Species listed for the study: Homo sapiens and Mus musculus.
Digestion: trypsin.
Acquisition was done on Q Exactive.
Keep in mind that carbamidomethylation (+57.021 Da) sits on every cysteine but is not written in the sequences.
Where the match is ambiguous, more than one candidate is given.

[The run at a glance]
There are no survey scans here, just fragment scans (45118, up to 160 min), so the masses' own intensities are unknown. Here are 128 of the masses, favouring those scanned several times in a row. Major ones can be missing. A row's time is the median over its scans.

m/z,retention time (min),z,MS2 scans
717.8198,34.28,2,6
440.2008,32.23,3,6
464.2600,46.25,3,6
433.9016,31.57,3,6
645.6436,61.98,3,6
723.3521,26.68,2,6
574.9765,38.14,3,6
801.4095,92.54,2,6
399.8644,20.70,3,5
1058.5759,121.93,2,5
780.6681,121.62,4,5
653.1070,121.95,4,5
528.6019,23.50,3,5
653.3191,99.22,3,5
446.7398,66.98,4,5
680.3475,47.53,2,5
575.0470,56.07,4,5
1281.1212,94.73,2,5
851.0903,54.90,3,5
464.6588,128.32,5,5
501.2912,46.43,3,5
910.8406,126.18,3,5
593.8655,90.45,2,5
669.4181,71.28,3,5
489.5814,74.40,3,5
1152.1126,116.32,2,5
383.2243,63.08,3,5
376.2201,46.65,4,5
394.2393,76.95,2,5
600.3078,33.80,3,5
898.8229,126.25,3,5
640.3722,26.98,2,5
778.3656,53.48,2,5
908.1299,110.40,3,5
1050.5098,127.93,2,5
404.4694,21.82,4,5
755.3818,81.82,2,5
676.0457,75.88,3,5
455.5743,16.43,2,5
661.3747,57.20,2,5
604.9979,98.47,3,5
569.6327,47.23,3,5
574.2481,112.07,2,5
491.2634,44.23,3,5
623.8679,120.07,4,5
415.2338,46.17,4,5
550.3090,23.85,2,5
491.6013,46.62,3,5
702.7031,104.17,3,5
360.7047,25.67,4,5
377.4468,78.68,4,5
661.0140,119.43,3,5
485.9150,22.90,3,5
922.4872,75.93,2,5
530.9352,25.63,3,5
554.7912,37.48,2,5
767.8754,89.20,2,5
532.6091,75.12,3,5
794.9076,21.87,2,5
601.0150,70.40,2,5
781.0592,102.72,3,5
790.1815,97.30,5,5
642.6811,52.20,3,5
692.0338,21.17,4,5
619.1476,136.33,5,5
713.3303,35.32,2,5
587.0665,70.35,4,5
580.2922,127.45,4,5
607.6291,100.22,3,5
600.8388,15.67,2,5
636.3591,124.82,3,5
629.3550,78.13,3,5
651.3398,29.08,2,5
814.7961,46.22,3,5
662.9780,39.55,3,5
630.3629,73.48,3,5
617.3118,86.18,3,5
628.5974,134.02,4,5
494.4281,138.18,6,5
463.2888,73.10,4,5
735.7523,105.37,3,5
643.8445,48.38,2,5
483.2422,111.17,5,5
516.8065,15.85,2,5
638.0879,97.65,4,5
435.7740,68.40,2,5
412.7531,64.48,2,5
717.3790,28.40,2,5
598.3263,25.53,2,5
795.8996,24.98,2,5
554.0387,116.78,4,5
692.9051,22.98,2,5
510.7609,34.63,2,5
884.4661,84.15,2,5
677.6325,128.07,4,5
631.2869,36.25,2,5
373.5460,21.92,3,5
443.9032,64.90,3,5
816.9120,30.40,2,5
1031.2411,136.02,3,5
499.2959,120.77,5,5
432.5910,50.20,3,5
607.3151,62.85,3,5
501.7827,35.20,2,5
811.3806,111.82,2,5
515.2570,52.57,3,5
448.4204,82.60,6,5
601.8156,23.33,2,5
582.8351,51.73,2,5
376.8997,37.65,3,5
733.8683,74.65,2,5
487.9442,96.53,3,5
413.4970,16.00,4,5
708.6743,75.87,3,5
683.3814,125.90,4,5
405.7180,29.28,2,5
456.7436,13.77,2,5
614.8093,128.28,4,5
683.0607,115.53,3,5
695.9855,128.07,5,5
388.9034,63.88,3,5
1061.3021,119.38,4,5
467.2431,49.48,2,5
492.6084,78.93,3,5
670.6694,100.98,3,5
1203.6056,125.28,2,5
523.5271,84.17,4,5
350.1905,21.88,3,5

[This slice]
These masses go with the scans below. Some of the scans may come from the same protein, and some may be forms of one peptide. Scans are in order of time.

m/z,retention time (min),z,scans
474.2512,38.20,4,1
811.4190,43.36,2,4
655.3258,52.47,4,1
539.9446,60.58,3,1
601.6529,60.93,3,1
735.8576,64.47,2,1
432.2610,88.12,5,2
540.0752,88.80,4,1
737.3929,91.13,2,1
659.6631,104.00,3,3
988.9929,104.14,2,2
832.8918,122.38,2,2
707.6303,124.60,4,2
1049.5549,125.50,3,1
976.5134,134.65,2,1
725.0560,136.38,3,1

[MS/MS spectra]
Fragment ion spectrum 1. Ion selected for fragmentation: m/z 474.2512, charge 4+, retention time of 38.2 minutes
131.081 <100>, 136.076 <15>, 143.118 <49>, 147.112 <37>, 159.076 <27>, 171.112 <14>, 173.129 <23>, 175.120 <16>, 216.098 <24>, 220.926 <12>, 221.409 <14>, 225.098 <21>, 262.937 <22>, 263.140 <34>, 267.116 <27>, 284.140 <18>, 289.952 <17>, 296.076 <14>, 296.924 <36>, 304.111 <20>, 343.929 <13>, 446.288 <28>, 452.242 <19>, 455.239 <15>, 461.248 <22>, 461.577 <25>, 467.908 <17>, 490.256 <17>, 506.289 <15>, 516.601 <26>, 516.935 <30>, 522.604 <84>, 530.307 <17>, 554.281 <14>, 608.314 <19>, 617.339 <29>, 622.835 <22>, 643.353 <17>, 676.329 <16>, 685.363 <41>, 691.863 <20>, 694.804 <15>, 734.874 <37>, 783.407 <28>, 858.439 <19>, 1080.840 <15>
Annotated peaks: 131.08 [a2] | 147.11 [y1] | 159.08 [b2] | 216.10 [b3] | 461.25 [y13+++] | 490.26 [y14+++] | 506.29 [y5] | 522.60 [y15+++] | 554.28 [b17+++] | 622.84 [y12++] | 643.35 [y6] | 734.87 [y14++] | 783.41 [y15++] | 858.44 [y8]
Peptide call: SAGLPSHSSVISQHSKGSK 0.99
Source protein: Alpha-ketoglutarate dehydrogenase component 4 (KGD4, P82909)

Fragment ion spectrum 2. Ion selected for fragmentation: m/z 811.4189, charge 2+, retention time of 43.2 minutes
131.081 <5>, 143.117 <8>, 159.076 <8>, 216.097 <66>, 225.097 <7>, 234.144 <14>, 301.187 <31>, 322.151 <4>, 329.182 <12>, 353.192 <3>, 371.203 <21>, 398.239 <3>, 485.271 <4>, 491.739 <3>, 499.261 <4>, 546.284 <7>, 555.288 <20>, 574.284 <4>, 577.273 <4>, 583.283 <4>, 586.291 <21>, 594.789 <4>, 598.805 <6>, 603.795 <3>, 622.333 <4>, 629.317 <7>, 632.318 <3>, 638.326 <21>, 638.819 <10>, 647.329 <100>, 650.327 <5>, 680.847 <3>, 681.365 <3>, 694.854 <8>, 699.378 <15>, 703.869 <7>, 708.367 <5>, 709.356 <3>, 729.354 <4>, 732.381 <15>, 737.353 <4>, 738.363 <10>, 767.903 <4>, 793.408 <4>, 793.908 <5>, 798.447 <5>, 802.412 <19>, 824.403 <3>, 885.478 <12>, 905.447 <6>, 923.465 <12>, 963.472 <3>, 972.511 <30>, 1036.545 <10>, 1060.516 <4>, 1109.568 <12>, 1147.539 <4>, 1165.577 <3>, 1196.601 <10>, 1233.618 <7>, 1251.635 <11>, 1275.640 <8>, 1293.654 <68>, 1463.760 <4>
Against scan 1, the neutral mass is about 272.15 Da lighter. Shared peaks include that scan's b2 and b3. Shifted by that mass, divided by the ion's charge: scan 1's y6 to 371.20 (y3 here), y8 to 586.29 (y5 here), y14++ to 598.81 (y11++ here), y15++ to 647.33 (y12++ here).
Annotated peaks: 131.08 [a2] | 159.08 [b2] | 216.10 [b3] | 225.10 [internal SH] | 234.14 [y2] | 301.19 [a4] | 322.15 [internal PSH] | 329.18 [b4] | 353.19 [y3-H2O] | 371.20 [y3] | 499.26 [y4] | 546.28 [y10-H2O++] | 555.29 [y10++] | 586.29 [y5] | 598.81 [y11++] | 622.33 [a7] | 632.32 [b7-H2O] | 638.33 [y12-H2O++] | 638.82 [y12-NH3++] | 647.33 [y12++] | 650.33 [b7] | 681.37 [y6-H2O] | 694.85 [b14++] | 699.38 [y6] | 703.87 [y13++] | 729.35 [b15-H2O++] | 732.38 [y14++] | 737.35 [b8] | 738.36 [b15++] | 767.90 [y15++] | 798.45 [y7] | 802.41 [parent-H2O++] | 885.48 [y8] | 905.45 [b10-H2O] | 923.47 [b10] | 972.51 [y9] | 1036.55 [b11] | 1109.57 [y10] | 1196.60 [y11] | 1233.62 [b13-H2O] | 1251.64 [b13] | 1275.64 [y12-H2O] | 1293.65 [y12] | 1463.76 [y14]
Peptide call: SAGLPSHSSVISQHSK 0.99
Source protein: Alpha-ketoglutarate dehydrogenase component 4 (KGD4, P82909)

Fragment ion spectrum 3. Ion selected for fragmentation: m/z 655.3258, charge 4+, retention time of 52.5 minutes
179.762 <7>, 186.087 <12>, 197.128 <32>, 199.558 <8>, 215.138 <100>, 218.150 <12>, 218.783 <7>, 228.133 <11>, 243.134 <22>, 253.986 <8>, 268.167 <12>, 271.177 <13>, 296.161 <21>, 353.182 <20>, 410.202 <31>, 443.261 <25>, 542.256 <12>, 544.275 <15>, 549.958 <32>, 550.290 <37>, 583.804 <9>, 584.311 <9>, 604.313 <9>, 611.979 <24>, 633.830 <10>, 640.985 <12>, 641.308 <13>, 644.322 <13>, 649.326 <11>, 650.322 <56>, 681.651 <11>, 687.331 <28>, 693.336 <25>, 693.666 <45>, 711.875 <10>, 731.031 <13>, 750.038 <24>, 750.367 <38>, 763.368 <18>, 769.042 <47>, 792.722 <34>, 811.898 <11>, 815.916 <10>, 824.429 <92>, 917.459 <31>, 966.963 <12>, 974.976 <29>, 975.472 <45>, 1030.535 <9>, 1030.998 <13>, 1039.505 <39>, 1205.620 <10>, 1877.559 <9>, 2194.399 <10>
Annotated peaks: 186.09 [internal AGG] | 215.14 [a2] | 218.15 [y2] | 228.13 [internal GGL] | 243.13 [b2] | 296.16 [b3-H2O] | 353.18 [b4-H2O] | 410.20 [b5-H2O] | 443.26 [y4] | 549.96 [y14+++] | 550.29 [y14+++ 13C] | 583.80 [y10++] | 584.31 [y10++ 13C] | 611.98 [y16+++] | 650.32 [y17+++] | 693.34 [y18+++] | 693.67 [y18+++ 13C] | 711.88 [y12++] | 731.03 [y19+++] | 750.04 [y20+++] | 750.37 [y20+++ 13C] | 769.04 [y21+++] | 792.72 [y22+++] | 815.92 [y14-NH3++] | 824.43 [y14++] | 917.46 [y16++] | 974.98 [y17++] | 975.47 [y17++ 13C] | 1031.00 [y18-NH3++] | 1039.51 [y18++]
Peptide call: ELAGGLEDGEPQQKRAHTEEPQAK 0.99
Source protein: Zinc phosphodiesterase ELAC protein 2 (ELAC2, Q9BQ52)

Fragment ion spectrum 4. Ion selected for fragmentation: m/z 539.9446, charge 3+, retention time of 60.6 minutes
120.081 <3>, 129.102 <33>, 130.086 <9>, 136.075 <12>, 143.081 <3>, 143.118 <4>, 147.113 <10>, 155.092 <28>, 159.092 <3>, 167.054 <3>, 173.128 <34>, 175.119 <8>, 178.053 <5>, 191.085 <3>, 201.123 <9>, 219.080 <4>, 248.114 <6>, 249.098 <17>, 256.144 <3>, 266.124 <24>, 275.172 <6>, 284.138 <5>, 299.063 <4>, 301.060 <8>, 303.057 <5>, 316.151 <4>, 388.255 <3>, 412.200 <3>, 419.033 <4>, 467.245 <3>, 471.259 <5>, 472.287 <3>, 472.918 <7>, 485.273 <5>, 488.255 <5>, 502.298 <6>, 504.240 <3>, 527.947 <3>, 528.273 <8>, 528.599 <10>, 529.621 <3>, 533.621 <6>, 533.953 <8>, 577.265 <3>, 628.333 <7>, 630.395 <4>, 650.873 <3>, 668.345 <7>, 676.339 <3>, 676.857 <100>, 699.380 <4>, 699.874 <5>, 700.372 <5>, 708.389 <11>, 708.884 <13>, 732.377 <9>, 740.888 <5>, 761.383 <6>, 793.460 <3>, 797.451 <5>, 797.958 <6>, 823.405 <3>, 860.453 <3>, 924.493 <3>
Annotated peaks: 159.09 [Imm-W] | 175.12 [y1] | 248.11 [b2-H2O] | 249.10 [b2-NH3] | 266.12 [b2] | 412.20 [internal QPW] | 471.26 [y8++] | 472.29 [y4] | 628.33 [y10++] | 668.35 [y11-NH3++] | 676.86 [y11++] | 732.38 [y12-NH3++] | 740.89 [y12++] | 924.49 [y8-NH3]
Peptide call: HQPWQSPERPLSR 0.98
Source protein: Zinc phosphodiesterase ELAC protein 2 (ELAC2, Q9BQ52)

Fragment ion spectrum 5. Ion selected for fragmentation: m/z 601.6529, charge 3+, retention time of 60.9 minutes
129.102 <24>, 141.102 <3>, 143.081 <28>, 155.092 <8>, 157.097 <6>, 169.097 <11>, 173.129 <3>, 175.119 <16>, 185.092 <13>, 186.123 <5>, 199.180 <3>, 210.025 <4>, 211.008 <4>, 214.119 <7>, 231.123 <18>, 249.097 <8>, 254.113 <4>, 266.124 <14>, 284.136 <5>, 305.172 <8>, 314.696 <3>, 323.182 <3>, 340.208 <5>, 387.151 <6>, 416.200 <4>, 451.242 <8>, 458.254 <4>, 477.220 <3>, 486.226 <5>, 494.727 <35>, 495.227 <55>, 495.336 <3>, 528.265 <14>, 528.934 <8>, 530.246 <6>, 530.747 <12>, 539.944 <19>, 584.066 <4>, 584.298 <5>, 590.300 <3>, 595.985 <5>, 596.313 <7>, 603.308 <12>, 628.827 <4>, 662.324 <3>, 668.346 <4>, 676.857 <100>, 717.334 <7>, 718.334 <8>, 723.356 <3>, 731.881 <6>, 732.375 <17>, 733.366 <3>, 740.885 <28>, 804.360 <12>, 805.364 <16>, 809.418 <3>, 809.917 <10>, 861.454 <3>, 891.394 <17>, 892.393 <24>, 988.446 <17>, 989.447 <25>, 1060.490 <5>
Compared with scan 4, this peptide measures about 185.12 Da heavier. The peaks in common include scan 4's y1, y11++ and y12++. Moved by the same mass: scan 4's b2 to 451.24 (b4 here).
Annotated peaks: 169.10 [b2-NH3] | 175.12 [y1] | 186.12 [b2] | 305.17 [b3-H2O] | 314.70 [y5++] | 323.18 [b3] | 451.24 [b4] | 539.94 [y13+++] | 668.35 [y11-NH3++] | 676.86 [y11++] | 731.88 [y12-H2O++] | 732.38 [y12-NH3++] | 740.89 [y12++] | 809.42 [y13++]
Peptide call: GKHQPWQSPERPLSR 0.90
Source protein: Zinc phosphodiesterase ELAC protein 2 (ELAC2, Q9BQ52)

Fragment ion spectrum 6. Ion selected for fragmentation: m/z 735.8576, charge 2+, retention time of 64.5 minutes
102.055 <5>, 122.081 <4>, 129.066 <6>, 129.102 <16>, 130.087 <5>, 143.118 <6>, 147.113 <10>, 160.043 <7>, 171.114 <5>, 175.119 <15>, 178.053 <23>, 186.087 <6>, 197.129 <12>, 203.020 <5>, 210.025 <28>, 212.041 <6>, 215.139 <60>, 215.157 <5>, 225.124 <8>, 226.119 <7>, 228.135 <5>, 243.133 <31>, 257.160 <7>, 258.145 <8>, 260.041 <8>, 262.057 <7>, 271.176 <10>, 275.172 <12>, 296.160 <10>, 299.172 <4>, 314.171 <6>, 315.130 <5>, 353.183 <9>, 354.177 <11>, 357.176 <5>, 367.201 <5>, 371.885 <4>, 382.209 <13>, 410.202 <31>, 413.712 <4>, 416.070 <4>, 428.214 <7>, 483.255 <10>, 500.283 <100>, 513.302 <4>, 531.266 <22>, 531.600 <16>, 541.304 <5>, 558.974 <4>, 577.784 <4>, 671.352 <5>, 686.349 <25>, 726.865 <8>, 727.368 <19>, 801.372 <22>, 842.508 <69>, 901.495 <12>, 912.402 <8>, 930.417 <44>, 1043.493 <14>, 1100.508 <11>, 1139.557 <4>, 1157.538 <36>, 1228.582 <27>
Annotated peaks: 102.06 [a1] | 129.07 [internal AG] | 129.10 [y1-H2O] | 130.09 [y1-NH3] | 143.12 [internal GL-CO] | 147.11 [y1] | 171.11 [internal GL] | 186.09 [internal AGG] | 215.14 [a2] | 225.12 [b2-H2O] | 226.12 [internal PQ] | 228.14 [internal GGL] | 243.13 [b2] | 257.16 [y2-H2O] | 258.15 [y2-NH3] | 275.17 [y2] | 296.16 [b3-H2O] | 299.17 [internal LAGG] | 314.17 [b3] | 353.18 [b4-H2O] | 354.18 [internal PQQ] | 357.18 [internal GGLE] | 410.20 [b5-H2O] | 428.21 [b5] | 483.26 [y4-NH3] | 500.28 [y4] | 513.30 [a6] | 541.30 [b6] | 686.35 [y6] | 801.37 [y7] | 912.40 [y8-H2O] | 930.42 [y8] | 1043.49 [y9] | 1100.51 [y10] | 1157.54 [y11] | 1228.58 [y12]
Peptide call: ELAGGLEDGEPQQK 0.99
Source protein: Zinc phosphodiesterase ELAC protein 2 (ELAC2, Q9BQ52)

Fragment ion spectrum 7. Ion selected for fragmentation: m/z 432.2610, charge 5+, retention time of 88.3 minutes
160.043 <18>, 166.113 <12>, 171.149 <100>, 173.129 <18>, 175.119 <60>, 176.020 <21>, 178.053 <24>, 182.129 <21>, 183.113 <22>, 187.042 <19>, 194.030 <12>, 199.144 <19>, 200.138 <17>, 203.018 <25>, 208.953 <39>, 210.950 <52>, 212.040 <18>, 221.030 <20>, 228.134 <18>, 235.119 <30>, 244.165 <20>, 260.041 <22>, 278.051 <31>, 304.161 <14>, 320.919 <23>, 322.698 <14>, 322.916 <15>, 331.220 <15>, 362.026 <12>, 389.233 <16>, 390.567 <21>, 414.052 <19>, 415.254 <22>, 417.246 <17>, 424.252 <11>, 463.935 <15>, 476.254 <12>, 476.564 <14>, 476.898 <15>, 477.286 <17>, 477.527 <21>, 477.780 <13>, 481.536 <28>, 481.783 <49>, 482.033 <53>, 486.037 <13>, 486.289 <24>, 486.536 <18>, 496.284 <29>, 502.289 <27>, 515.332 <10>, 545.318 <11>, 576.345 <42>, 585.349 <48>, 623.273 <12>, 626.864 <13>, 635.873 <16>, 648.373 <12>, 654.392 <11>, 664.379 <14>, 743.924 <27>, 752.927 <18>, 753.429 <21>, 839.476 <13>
Annotated peaks: 166.11 [y2++] | 171.15 [a2] | 175.12 [y1] | 199.14 [b2] | 331.22 [y2] | 390.57 [y9+++] | 424.25 [y10+++] | 486.29 [b9-NH3++] | 502.29 [y12+++] | 576.35 [y9-H2O++] | 585.35 [y9++] | 626.86 [y10-H2O++] | 635.87 [y10++] | 743.92 [y12-H2O++] | 752.93 [y12++] | 753.43 [y12++ 13C]
Peptide call: VVQVVKPHTPLIRFPDRR 0.90
Source protein: Alpha-ketoglutarate dehydrogenase component 4 (KGD4, P82909)

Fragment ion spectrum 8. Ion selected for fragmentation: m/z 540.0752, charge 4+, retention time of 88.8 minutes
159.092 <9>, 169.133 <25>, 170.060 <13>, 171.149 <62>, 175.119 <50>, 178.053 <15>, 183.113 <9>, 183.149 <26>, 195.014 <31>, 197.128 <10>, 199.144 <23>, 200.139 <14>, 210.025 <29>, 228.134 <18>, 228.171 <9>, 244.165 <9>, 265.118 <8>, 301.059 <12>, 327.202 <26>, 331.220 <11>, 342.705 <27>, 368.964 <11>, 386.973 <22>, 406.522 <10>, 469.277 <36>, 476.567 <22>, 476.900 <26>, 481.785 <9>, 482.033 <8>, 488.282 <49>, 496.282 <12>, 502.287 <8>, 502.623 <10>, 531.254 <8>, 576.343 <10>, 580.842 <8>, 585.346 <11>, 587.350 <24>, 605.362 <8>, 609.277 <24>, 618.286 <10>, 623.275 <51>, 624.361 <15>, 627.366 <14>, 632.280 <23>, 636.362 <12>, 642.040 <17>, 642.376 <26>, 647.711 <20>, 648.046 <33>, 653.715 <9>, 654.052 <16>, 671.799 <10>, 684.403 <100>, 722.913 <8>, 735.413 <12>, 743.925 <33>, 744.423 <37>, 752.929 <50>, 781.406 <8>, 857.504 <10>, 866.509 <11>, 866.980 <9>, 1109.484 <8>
Same neutral mass as scan 7, in a different charge state. The peaks in common include that scan's b2, y1, y2, y9++, y12++ and y12+++.
Annotated peaks: 171.15 [a2] | 175.12 [y1] | 199.14 [b2] | 327.20 [b3] | 331.22 [y2] | 502.29 [y12+++] | 502.62 [y12+++ 13C] | 576.34 [y9-H2O++] | 585.35 [y9++] | 653.72 [y16+++] | 654.05 [y16+++ 13C] | 743.93 [y12-H2O++] | 744.42 [y12-H2O++ 13C] | 752.93 [y12++] | 857.50 [y14-H2O++] | 866.51 [y14++]
Peptide call: VVQVVKPHTPLIRFPDRR 0.90
Source protein: Alpha-ketoglutarate dehydrogenase component 4 (KGD4, P82909)

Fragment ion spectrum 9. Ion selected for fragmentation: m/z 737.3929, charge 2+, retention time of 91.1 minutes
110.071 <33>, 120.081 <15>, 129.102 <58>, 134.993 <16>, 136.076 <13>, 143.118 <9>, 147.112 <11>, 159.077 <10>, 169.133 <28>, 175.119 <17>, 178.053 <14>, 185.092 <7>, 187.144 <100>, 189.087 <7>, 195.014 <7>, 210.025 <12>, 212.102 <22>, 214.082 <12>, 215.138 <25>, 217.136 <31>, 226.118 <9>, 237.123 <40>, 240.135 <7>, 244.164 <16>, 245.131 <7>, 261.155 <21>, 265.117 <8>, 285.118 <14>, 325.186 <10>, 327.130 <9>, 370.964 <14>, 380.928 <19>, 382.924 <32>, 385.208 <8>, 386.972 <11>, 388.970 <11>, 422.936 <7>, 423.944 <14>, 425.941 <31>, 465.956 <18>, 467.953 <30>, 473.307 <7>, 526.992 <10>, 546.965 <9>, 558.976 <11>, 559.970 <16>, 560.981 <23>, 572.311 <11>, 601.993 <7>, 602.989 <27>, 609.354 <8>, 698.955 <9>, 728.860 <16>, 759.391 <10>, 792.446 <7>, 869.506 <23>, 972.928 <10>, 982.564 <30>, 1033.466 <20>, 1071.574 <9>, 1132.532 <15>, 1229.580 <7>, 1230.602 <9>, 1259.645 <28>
Annotated peaks: 187.14 [a2] | 215.14 [b2] | 261.16 [y2] | 385.21 [b4-H2O] | 473.31 [y4] | 869.51 [y8] | 1071.57 [y10] | 1259.65 [y12]
Peptide call: TISTSDPAEVLVKN 0.75
Source protein: Protein LYRIC (MTDH, Q86UE4), if the peptide is right

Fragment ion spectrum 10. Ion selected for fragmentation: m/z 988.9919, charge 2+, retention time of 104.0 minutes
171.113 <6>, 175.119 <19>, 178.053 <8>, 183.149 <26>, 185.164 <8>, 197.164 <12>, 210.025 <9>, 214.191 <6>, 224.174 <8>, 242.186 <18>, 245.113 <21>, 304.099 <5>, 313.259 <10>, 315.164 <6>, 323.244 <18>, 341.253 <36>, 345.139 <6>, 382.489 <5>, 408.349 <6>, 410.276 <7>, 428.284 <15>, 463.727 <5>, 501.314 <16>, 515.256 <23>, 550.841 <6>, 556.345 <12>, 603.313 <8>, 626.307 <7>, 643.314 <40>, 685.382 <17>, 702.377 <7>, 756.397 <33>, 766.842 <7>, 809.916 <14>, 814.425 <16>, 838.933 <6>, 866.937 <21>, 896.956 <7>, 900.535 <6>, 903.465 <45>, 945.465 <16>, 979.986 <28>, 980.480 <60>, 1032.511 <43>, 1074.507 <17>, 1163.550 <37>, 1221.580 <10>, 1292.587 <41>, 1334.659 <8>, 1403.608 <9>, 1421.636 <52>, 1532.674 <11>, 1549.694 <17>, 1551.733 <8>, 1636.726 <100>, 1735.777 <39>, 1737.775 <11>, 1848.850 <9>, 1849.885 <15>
Annotated peaks: 214.19 [a2] | 224.17 [b2-H2O] | 242.19 [b2] | 245.11 [y2] | 313.26 [a3] | 315.16 [internal VSQ] | 323.24 [b3-H2O] | 341.25 [b3] | 345.14 [internal SQE] | 410.28 [b4-H2O] | 428.28 [b4] | 515.26 [y5] | 556.35 [b5] | 643.31 [y6] | 685.38 [b6] | 756.40 [y7] | 766.84 [y13-NH3++] | 809.92 [b13++] | 814.43 [b7] | 866.94 [b15++] | 903.47 [y8] | 945.47 [b8] | 979.99 [parent-H2O++] | 980.48 [parent-NH3++] | 1032.51 [y9] | 1074.51 [b9] | 1163.55 [y10] | 1221.58 [b10] | 1292.59 [y11] | 1334.66 [b11] | 1403.61 [y12-H2O] | 1421.64 [y12] | 1532.67 [y13-NH3] | 1549.69 [y13] | 1636.73 [y14] | 1735.78 [y15]
Peptide call: KLVSQEEMEFIQRGGPE 0.99
Source protein: Alpha-ketoglutarate dehydrogenase component 4 (KGD4, P82909)

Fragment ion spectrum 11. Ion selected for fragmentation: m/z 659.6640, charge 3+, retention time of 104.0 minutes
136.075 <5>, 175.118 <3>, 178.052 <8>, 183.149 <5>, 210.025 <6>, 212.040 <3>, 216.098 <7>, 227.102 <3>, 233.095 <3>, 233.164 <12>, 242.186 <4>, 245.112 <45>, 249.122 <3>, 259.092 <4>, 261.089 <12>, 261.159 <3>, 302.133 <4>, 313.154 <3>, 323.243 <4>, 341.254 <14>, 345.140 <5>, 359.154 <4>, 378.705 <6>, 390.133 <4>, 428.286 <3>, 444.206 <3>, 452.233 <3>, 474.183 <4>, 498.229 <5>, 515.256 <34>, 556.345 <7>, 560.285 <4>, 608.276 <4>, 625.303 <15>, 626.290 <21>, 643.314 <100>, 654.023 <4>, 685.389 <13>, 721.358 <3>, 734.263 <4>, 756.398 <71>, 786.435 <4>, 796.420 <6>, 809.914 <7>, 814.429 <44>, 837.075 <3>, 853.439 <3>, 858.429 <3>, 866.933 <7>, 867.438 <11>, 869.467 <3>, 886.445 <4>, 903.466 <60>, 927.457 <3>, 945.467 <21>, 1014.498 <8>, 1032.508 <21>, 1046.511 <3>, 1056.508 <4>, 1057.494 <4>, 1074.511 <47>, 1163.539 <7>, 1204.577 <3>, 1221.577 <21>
Same neutral mass as scan 10, at another charge and at about the same time. The peaks in common include that scan's b15++, y2, y5, y6, y7, y8, y9 and y10.
Annotated peaks: 216.10 [internal SQ] | 227.10 [y2-H2O] | 233.10 [internal EM-CO] | 233.16 [internal FI-CO] | 242.19 [b2] | 245.11 [y2] | 259.09 [internal EE] | 261.09 [internal EM] | 261.16 [internal FI] | 302.13 [y3] | 313.15 [y6-H2O++] | 323.24 [b3-H2O] | 341.25 [b3] | 345.14 [internal SQE] | 359.15 [y4] | 378.71 [y7++] | 390.13 [internal EEM] | 428.29 [b4] | 444.21 [internal VSQE] | 452.23 [y8++] | 474.18 [internal SQEE] | 498.23 [y5-NH3] | 515.26 [y5] | 556.35 [b5] | 625.30 [y6-H2O] | 626.29 [y6-NH3] | 643.31 [y6] | 685.39 [b6] | 756.40 [y7] | 786.44 [a7] | 796.42 [b7-H2O] | 809.91 [b13++] | 814.43 [b7] | 858.43 [b15-NH3++] | 866.93 [b15++] | 867.44 [b15++ 13C] | 886.45 [y8-NH3] | 903.47 [y8] | 927.46 [b8-H2O] | 945.47 [b8] | 1014.50 [y9-H2O] | 1032.51 [y9] | 1046.51 [a9] | 1056.51 [b9-H2O] | 1057.49 [b9-NH3] | 1074.51 [b9] | 1163.54 [y10] | 1221.58 [b10]
Peptide call: KLVSQEEMEFIQRGGPE 0.99
Source protein: Alpha-ketoglutarate dehydrogenase component 4 (KGD4, P82909)

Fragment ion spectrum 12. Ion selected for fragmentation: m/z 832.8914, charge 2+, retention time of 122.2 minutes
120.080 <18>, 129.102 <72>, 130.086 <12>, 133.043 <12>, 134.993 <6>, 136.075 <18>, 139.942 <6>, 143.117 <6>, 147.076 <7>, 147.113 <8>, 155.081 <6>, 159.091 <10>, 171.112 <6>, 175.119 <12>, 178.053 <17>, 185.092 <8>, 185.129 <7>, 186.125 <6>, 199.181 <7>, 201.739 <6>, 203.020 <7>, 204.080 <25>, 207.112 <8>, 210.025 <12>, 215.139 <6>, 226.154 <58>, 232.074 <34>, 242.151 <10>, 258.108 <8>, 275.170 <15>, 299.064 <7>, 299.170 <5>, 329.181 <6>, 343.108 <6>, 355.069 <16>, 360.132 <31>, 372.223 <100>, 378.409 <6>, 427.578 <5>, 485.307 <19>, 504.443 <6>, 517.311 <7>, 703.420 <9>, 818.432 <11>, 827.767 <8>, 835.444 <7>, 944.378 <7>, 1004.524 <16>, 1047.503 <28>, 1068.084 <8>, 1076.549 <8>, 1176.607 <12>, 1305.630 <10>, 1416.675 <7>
Annotated peaks: 120.08 [Imm-F] | 133.04 [a1] | 147.08 [y1] | 159.09 [Imm-W] | 185.13 [internal AL] | 204.08 [a2] | 226.15 [internal PK] | 232.07 [b2] | 258.11 [internal QE] | 275.17 [y2] | 343.11 [b3-NH3] | 360.13 [b3] | 372.22 [y3] | 485.31 [y4] | 703.42 [y6] | 818.43 [y7] | 1004.52 [y8] | 1176.61 [y10] | 1305.63 [y11] | 1416.68 [y12-NH3]
Peptide call: CAQETAWDFALPKQ 0.99
Source protein: Calcium uptake protein 1, mitochondrial (MICU1, Q9BPX6)

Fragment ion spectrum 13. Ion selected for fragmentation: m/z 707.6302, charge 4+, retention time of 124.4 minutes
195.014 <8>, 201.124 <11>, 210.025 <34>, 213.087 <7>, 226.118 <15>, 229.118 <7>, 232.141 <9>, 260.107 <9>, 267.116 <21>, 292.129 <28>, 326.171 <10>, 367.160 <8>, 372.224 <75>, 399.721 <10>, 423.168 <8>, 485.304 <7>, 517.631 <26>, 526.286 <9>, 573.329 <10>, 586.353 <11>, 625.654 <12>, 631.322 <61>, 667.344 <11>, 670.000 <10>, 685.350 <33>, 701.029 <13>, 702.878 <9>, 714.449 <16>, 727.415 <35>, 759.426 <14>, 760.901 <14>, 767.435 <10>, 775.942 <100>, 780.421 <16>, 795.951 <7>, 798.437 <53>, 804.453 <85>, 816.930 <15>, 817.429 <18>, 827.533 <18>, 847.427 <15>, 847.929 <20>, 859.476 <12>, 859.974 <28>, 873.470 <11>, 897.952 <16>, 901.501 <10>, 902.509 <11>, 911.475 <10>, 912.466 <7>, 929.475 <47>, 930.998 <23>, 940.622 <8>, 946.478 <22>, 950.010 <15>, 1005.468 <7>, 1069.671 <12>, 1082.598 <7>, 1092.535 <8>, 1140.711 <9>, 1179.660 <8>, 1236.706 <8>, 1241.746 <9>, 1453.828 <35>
Annotated peaks: 201.12 [internal DL-CO] | 213.09 [internal PD] | 226.12 [internal PQ] | 229.12 [internal DL] | 292.13 [internal YQ] | 326.17 [internal PDL] | 367.16 [internal GPPD] | 372.22 [y3] | 399.72 [b8++] | 423.17 [internal MYQ] | 485.30 [y4] | 517.63 [y14+++] | 586.35 [y5] | 667.34 [b7-H2O] | 685.35 [b7] | 714.45 [y6] | 727.42 [y13++] | 767.44 [y14-NH3++] | 775.94 [y14++] | 780.42 [b8-H2O] | 798.44 [b8] | 804.45 [y15++] | 827.53 [y7] | 859.48 [y16-H2O++] | 859.97 [y16-NH3++] | 911.48 [b9-H2O] | 929.48 [b9] | 940.62 [y8] | 950.01 [y17++] | 1069.67 [y9] | 1092.54 [b10] | 1241.75 [y11] | 1453.83 [y13]
Peptide call: GSKSPDLLMYQGPPDTAEIIKTLPQK 0.99
Source protein: Alpha-ketoglutarate dehydrogenase component 4 (KGD4, P82909)

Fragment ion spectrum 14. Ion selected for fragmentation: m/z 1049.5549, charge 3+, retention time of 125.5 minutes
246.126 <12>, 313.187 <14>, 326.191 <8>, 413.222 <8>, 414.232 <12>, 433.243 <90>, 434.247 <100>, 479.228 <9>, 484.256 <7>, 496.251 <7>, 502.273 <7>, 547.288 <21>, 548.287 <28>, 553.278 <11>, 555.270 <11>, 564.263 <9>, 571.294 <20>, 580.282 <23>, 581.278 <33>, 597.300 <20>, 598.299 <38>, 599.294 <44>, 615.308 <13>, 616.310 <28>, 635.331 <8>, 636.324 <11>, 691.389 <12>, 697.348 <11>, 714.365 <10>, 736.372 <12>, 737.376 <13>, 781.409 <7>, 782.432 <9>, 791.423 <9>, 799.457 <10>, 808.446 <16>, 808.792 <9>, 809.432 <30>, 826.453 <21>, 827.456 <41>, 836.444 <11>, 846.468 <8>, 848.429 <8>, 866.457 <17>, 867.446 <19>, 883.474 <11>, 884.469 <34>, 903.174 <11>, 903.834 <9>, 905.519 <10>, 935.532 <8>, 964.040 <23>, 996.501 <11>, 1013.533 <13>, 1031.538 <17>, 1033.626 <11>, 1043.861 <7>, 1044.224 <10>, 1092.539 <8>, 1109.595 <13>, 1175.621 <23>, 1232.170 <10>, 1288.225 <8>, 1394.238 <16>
Compared with scan 13, the neutral mass is about 319.15 Da heavier. Recurring here: scan 13's b10. Moved by the same mass, divided by the ion's charge: scan 13's y3 to 691.39 (y5 here), y5 to 905.52 (y7 here), y14++ to 935.53 (y16++ here), y15++ to 964.04 (y17++ here), y17++ to 1109.60 (y19++ here).
Annotated peaks: 691.39 [y5] | 736.37 [b14++] | 781.41 [b8-NH3] | 905.52 [y7] | 935.53 [y16++] | 964.04 [y17++] | 1033.63 [y8] | 1043.86 [parent-NH3+++] | 1092.54 [b10] | 1109.60 [y19++] | 1288.23 [y22++] | 1394.24 [y24++]
Peptide call: GSKSPDLLMYQGPPDTAEIIKTLPQKYR 0.90
Source protein: Alpha-ketoglutarate dehydrogenase component 4 (KGD4, P82909)

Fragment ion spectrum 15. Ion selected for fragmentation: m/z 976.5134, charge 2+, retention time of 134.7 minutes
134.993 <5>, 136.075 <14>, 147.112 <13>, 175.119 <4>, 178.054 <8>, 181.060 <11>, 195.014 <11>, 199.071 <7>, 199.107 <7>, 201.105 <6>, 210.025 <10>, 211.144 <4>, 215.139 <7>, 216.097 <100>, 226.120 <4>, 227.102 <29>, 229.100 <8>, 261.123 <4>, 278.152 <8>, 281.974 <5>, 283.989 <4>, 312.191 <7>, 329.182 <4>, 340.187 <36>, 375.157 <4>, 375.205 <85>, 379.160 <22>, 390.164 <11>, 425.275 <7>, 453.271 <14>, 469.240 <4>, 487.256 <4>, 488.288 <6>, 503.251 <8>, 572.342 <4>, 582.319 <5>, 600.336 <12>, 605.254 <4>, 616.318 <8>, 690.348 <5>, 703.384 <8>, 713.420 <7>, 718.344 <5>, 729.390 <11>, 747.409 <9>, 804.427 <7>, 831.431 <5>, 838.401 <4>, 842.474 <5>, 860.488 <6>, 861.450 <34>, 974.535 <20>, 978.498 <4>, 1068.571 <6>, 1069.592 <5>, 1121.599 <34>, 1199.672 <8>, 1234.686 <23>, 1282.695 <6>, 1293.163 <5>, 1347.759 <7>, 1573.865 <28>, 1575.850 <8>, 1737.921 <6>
Annotated peaks: 136.08 [Imm-Y] | 147.11 [y1] | 199.07 [b2-NH3] | 199.11 [internal PE-CO] | 201.11 [internal PM-CO] | 211.14 [internal IP] | 216.10 [b2] | 227.10 [internal PE] | 229.10 [internal PM] | 261.12 [y2-NH3] | 278.15 [y2] | 329.18 [internal LGTG] | 340.19 [internal PEI] | 375.21 [y3] | 379.16 [b3] | 390.16 [internal YPE] | 453.27 [internal PEII] | 488.29 [y4] | 503.25 [internal YPEI] | 600.34 [internal PEIIF] | 605.25 [b5] | 690.35 [a6] | 703.38 [y7] | 713.42 [internal PEIIFL] | 718.34 [b6] | 804.43 [y8] | 831.43 [b7] | 861.45 [y9] | 974.54 [y10] | 978.50 [b8] | 1121.60 [y11] | 1234.69 [y12] | 1347.76 [y13] | 1573.87 [y15]
Peptide call: SQYPEIIFLGTGSAIPMK 0.99
Source protein: Zinc phosphodiesterase ELAC protein 2 (ELAC2, Q9BQ52)

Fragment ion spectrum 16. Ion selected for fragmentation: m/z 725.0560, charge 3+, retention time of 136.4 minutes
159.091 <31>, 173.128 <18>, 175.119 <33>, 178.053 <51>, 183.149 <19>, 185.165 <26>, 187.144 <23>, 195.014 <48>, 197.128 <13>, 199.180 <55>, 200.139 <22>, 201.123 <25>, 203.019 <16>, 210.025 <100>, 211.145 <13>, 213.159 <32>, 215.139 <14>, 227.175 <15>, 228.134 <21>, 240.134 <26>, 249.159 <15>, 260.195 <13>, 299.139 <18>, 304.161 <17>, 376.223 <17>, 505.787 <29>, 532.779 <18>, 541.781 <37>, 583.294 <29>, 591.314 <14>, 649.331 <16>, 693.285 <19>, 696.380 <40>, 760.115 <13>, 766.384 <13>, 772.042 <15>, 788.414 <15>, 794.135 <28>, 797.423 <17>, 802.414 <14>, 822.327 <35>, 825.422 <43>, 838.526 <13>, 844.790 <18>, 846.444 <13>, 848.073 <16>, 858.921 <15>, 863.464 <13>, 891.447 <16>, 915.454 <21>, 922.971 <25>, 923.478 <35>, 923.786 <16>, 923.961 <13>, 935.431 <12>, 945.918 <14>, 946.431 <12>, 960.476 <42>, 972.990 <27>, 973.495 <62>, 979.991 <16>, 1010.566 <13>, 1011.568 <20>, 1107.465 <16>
Annotated peaks: 175.12 [y1] | 199.18 [a2] | 227.18 [b2] | 304.16 [y2] | 693.29 [y5] | 822.33 [y6] | 915.45 [y16-H2O++] | 972.99 [y17++] | 973.50 [y17++ 13C] | 1107.47 [y9]
Peptide call: LIPPLKALFAGDIEEMEER picked at isotope +2 0.80
Source protein: Zinc phosphodiesterase ELAC protein 2 (ELAC2, Q9BQ52), if the peptide is right

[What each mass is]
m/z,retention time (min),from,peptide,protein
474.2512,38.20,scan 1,SAGLPSHSSVISQHSKGSK,KGD4
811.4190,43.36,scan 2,SAGLPSHSSVISQHSK,KGD4
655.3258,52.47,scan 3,ELAGGLEDGEPQQKRAHTEEPQAK,ELAC2
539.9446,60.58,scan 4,HQPWQSPERPLSR,ELAC2
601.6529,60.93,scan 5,GKHQPWQSPERPLSR,ELAC2
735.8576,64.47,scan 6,ELAGGLEDGEPQQK,ELAC2
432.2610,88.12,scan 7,VVQVVKPHTPLIRFPDRR,KGD4
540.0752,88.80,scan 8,VVQVVKPHTPLIRFPDRR,KGD4
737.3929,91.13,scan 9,TISTSDPAEVLVKN (uncertain),"MTDH, if the peptide is right"
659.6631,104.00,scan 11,KLVSQEEMEFIQRGGPE,KGD4
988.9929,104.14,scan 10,KLVSQEEMEFIQRGGPE,KGD4
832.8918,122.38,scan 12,CAQETAWDFALPKQ,MICU1
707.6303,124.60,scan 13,GSKSPDLLMYQGPPDTAEIIKTLPQK,KGD4
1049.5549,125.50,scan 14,GSKSPDLLMYQGPPDTAEIIKTLPQKYR,KGD4
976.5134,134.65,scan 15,SQYPEIIFLGTGSAIPMK,ELAC2
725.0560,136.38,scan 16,LIPPLKALFAGDIEEMEER picked at isotope +2 (uncertain),"ELAC2, if the peptide is right"

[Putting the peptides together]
- Scans 1, 2, 7, 8, 10, 11, 13 and 14: 6 peptides of Alpha-ketoglutarate dehydrogenase component 4 (KGD4, P82909). These scans cover residues 12-29, 42-85 and 87-103 of its 103 residues.
- Scans 3, 4, 5, 6 and 15: 5 peptides of Zinc phosphodiesterase ELAC protein 2 (ELAC2, Q9BQ52). These scans cover residues 192-206, 478-495 and 798-821 of its 826 residues. Scan 16 may belong here too.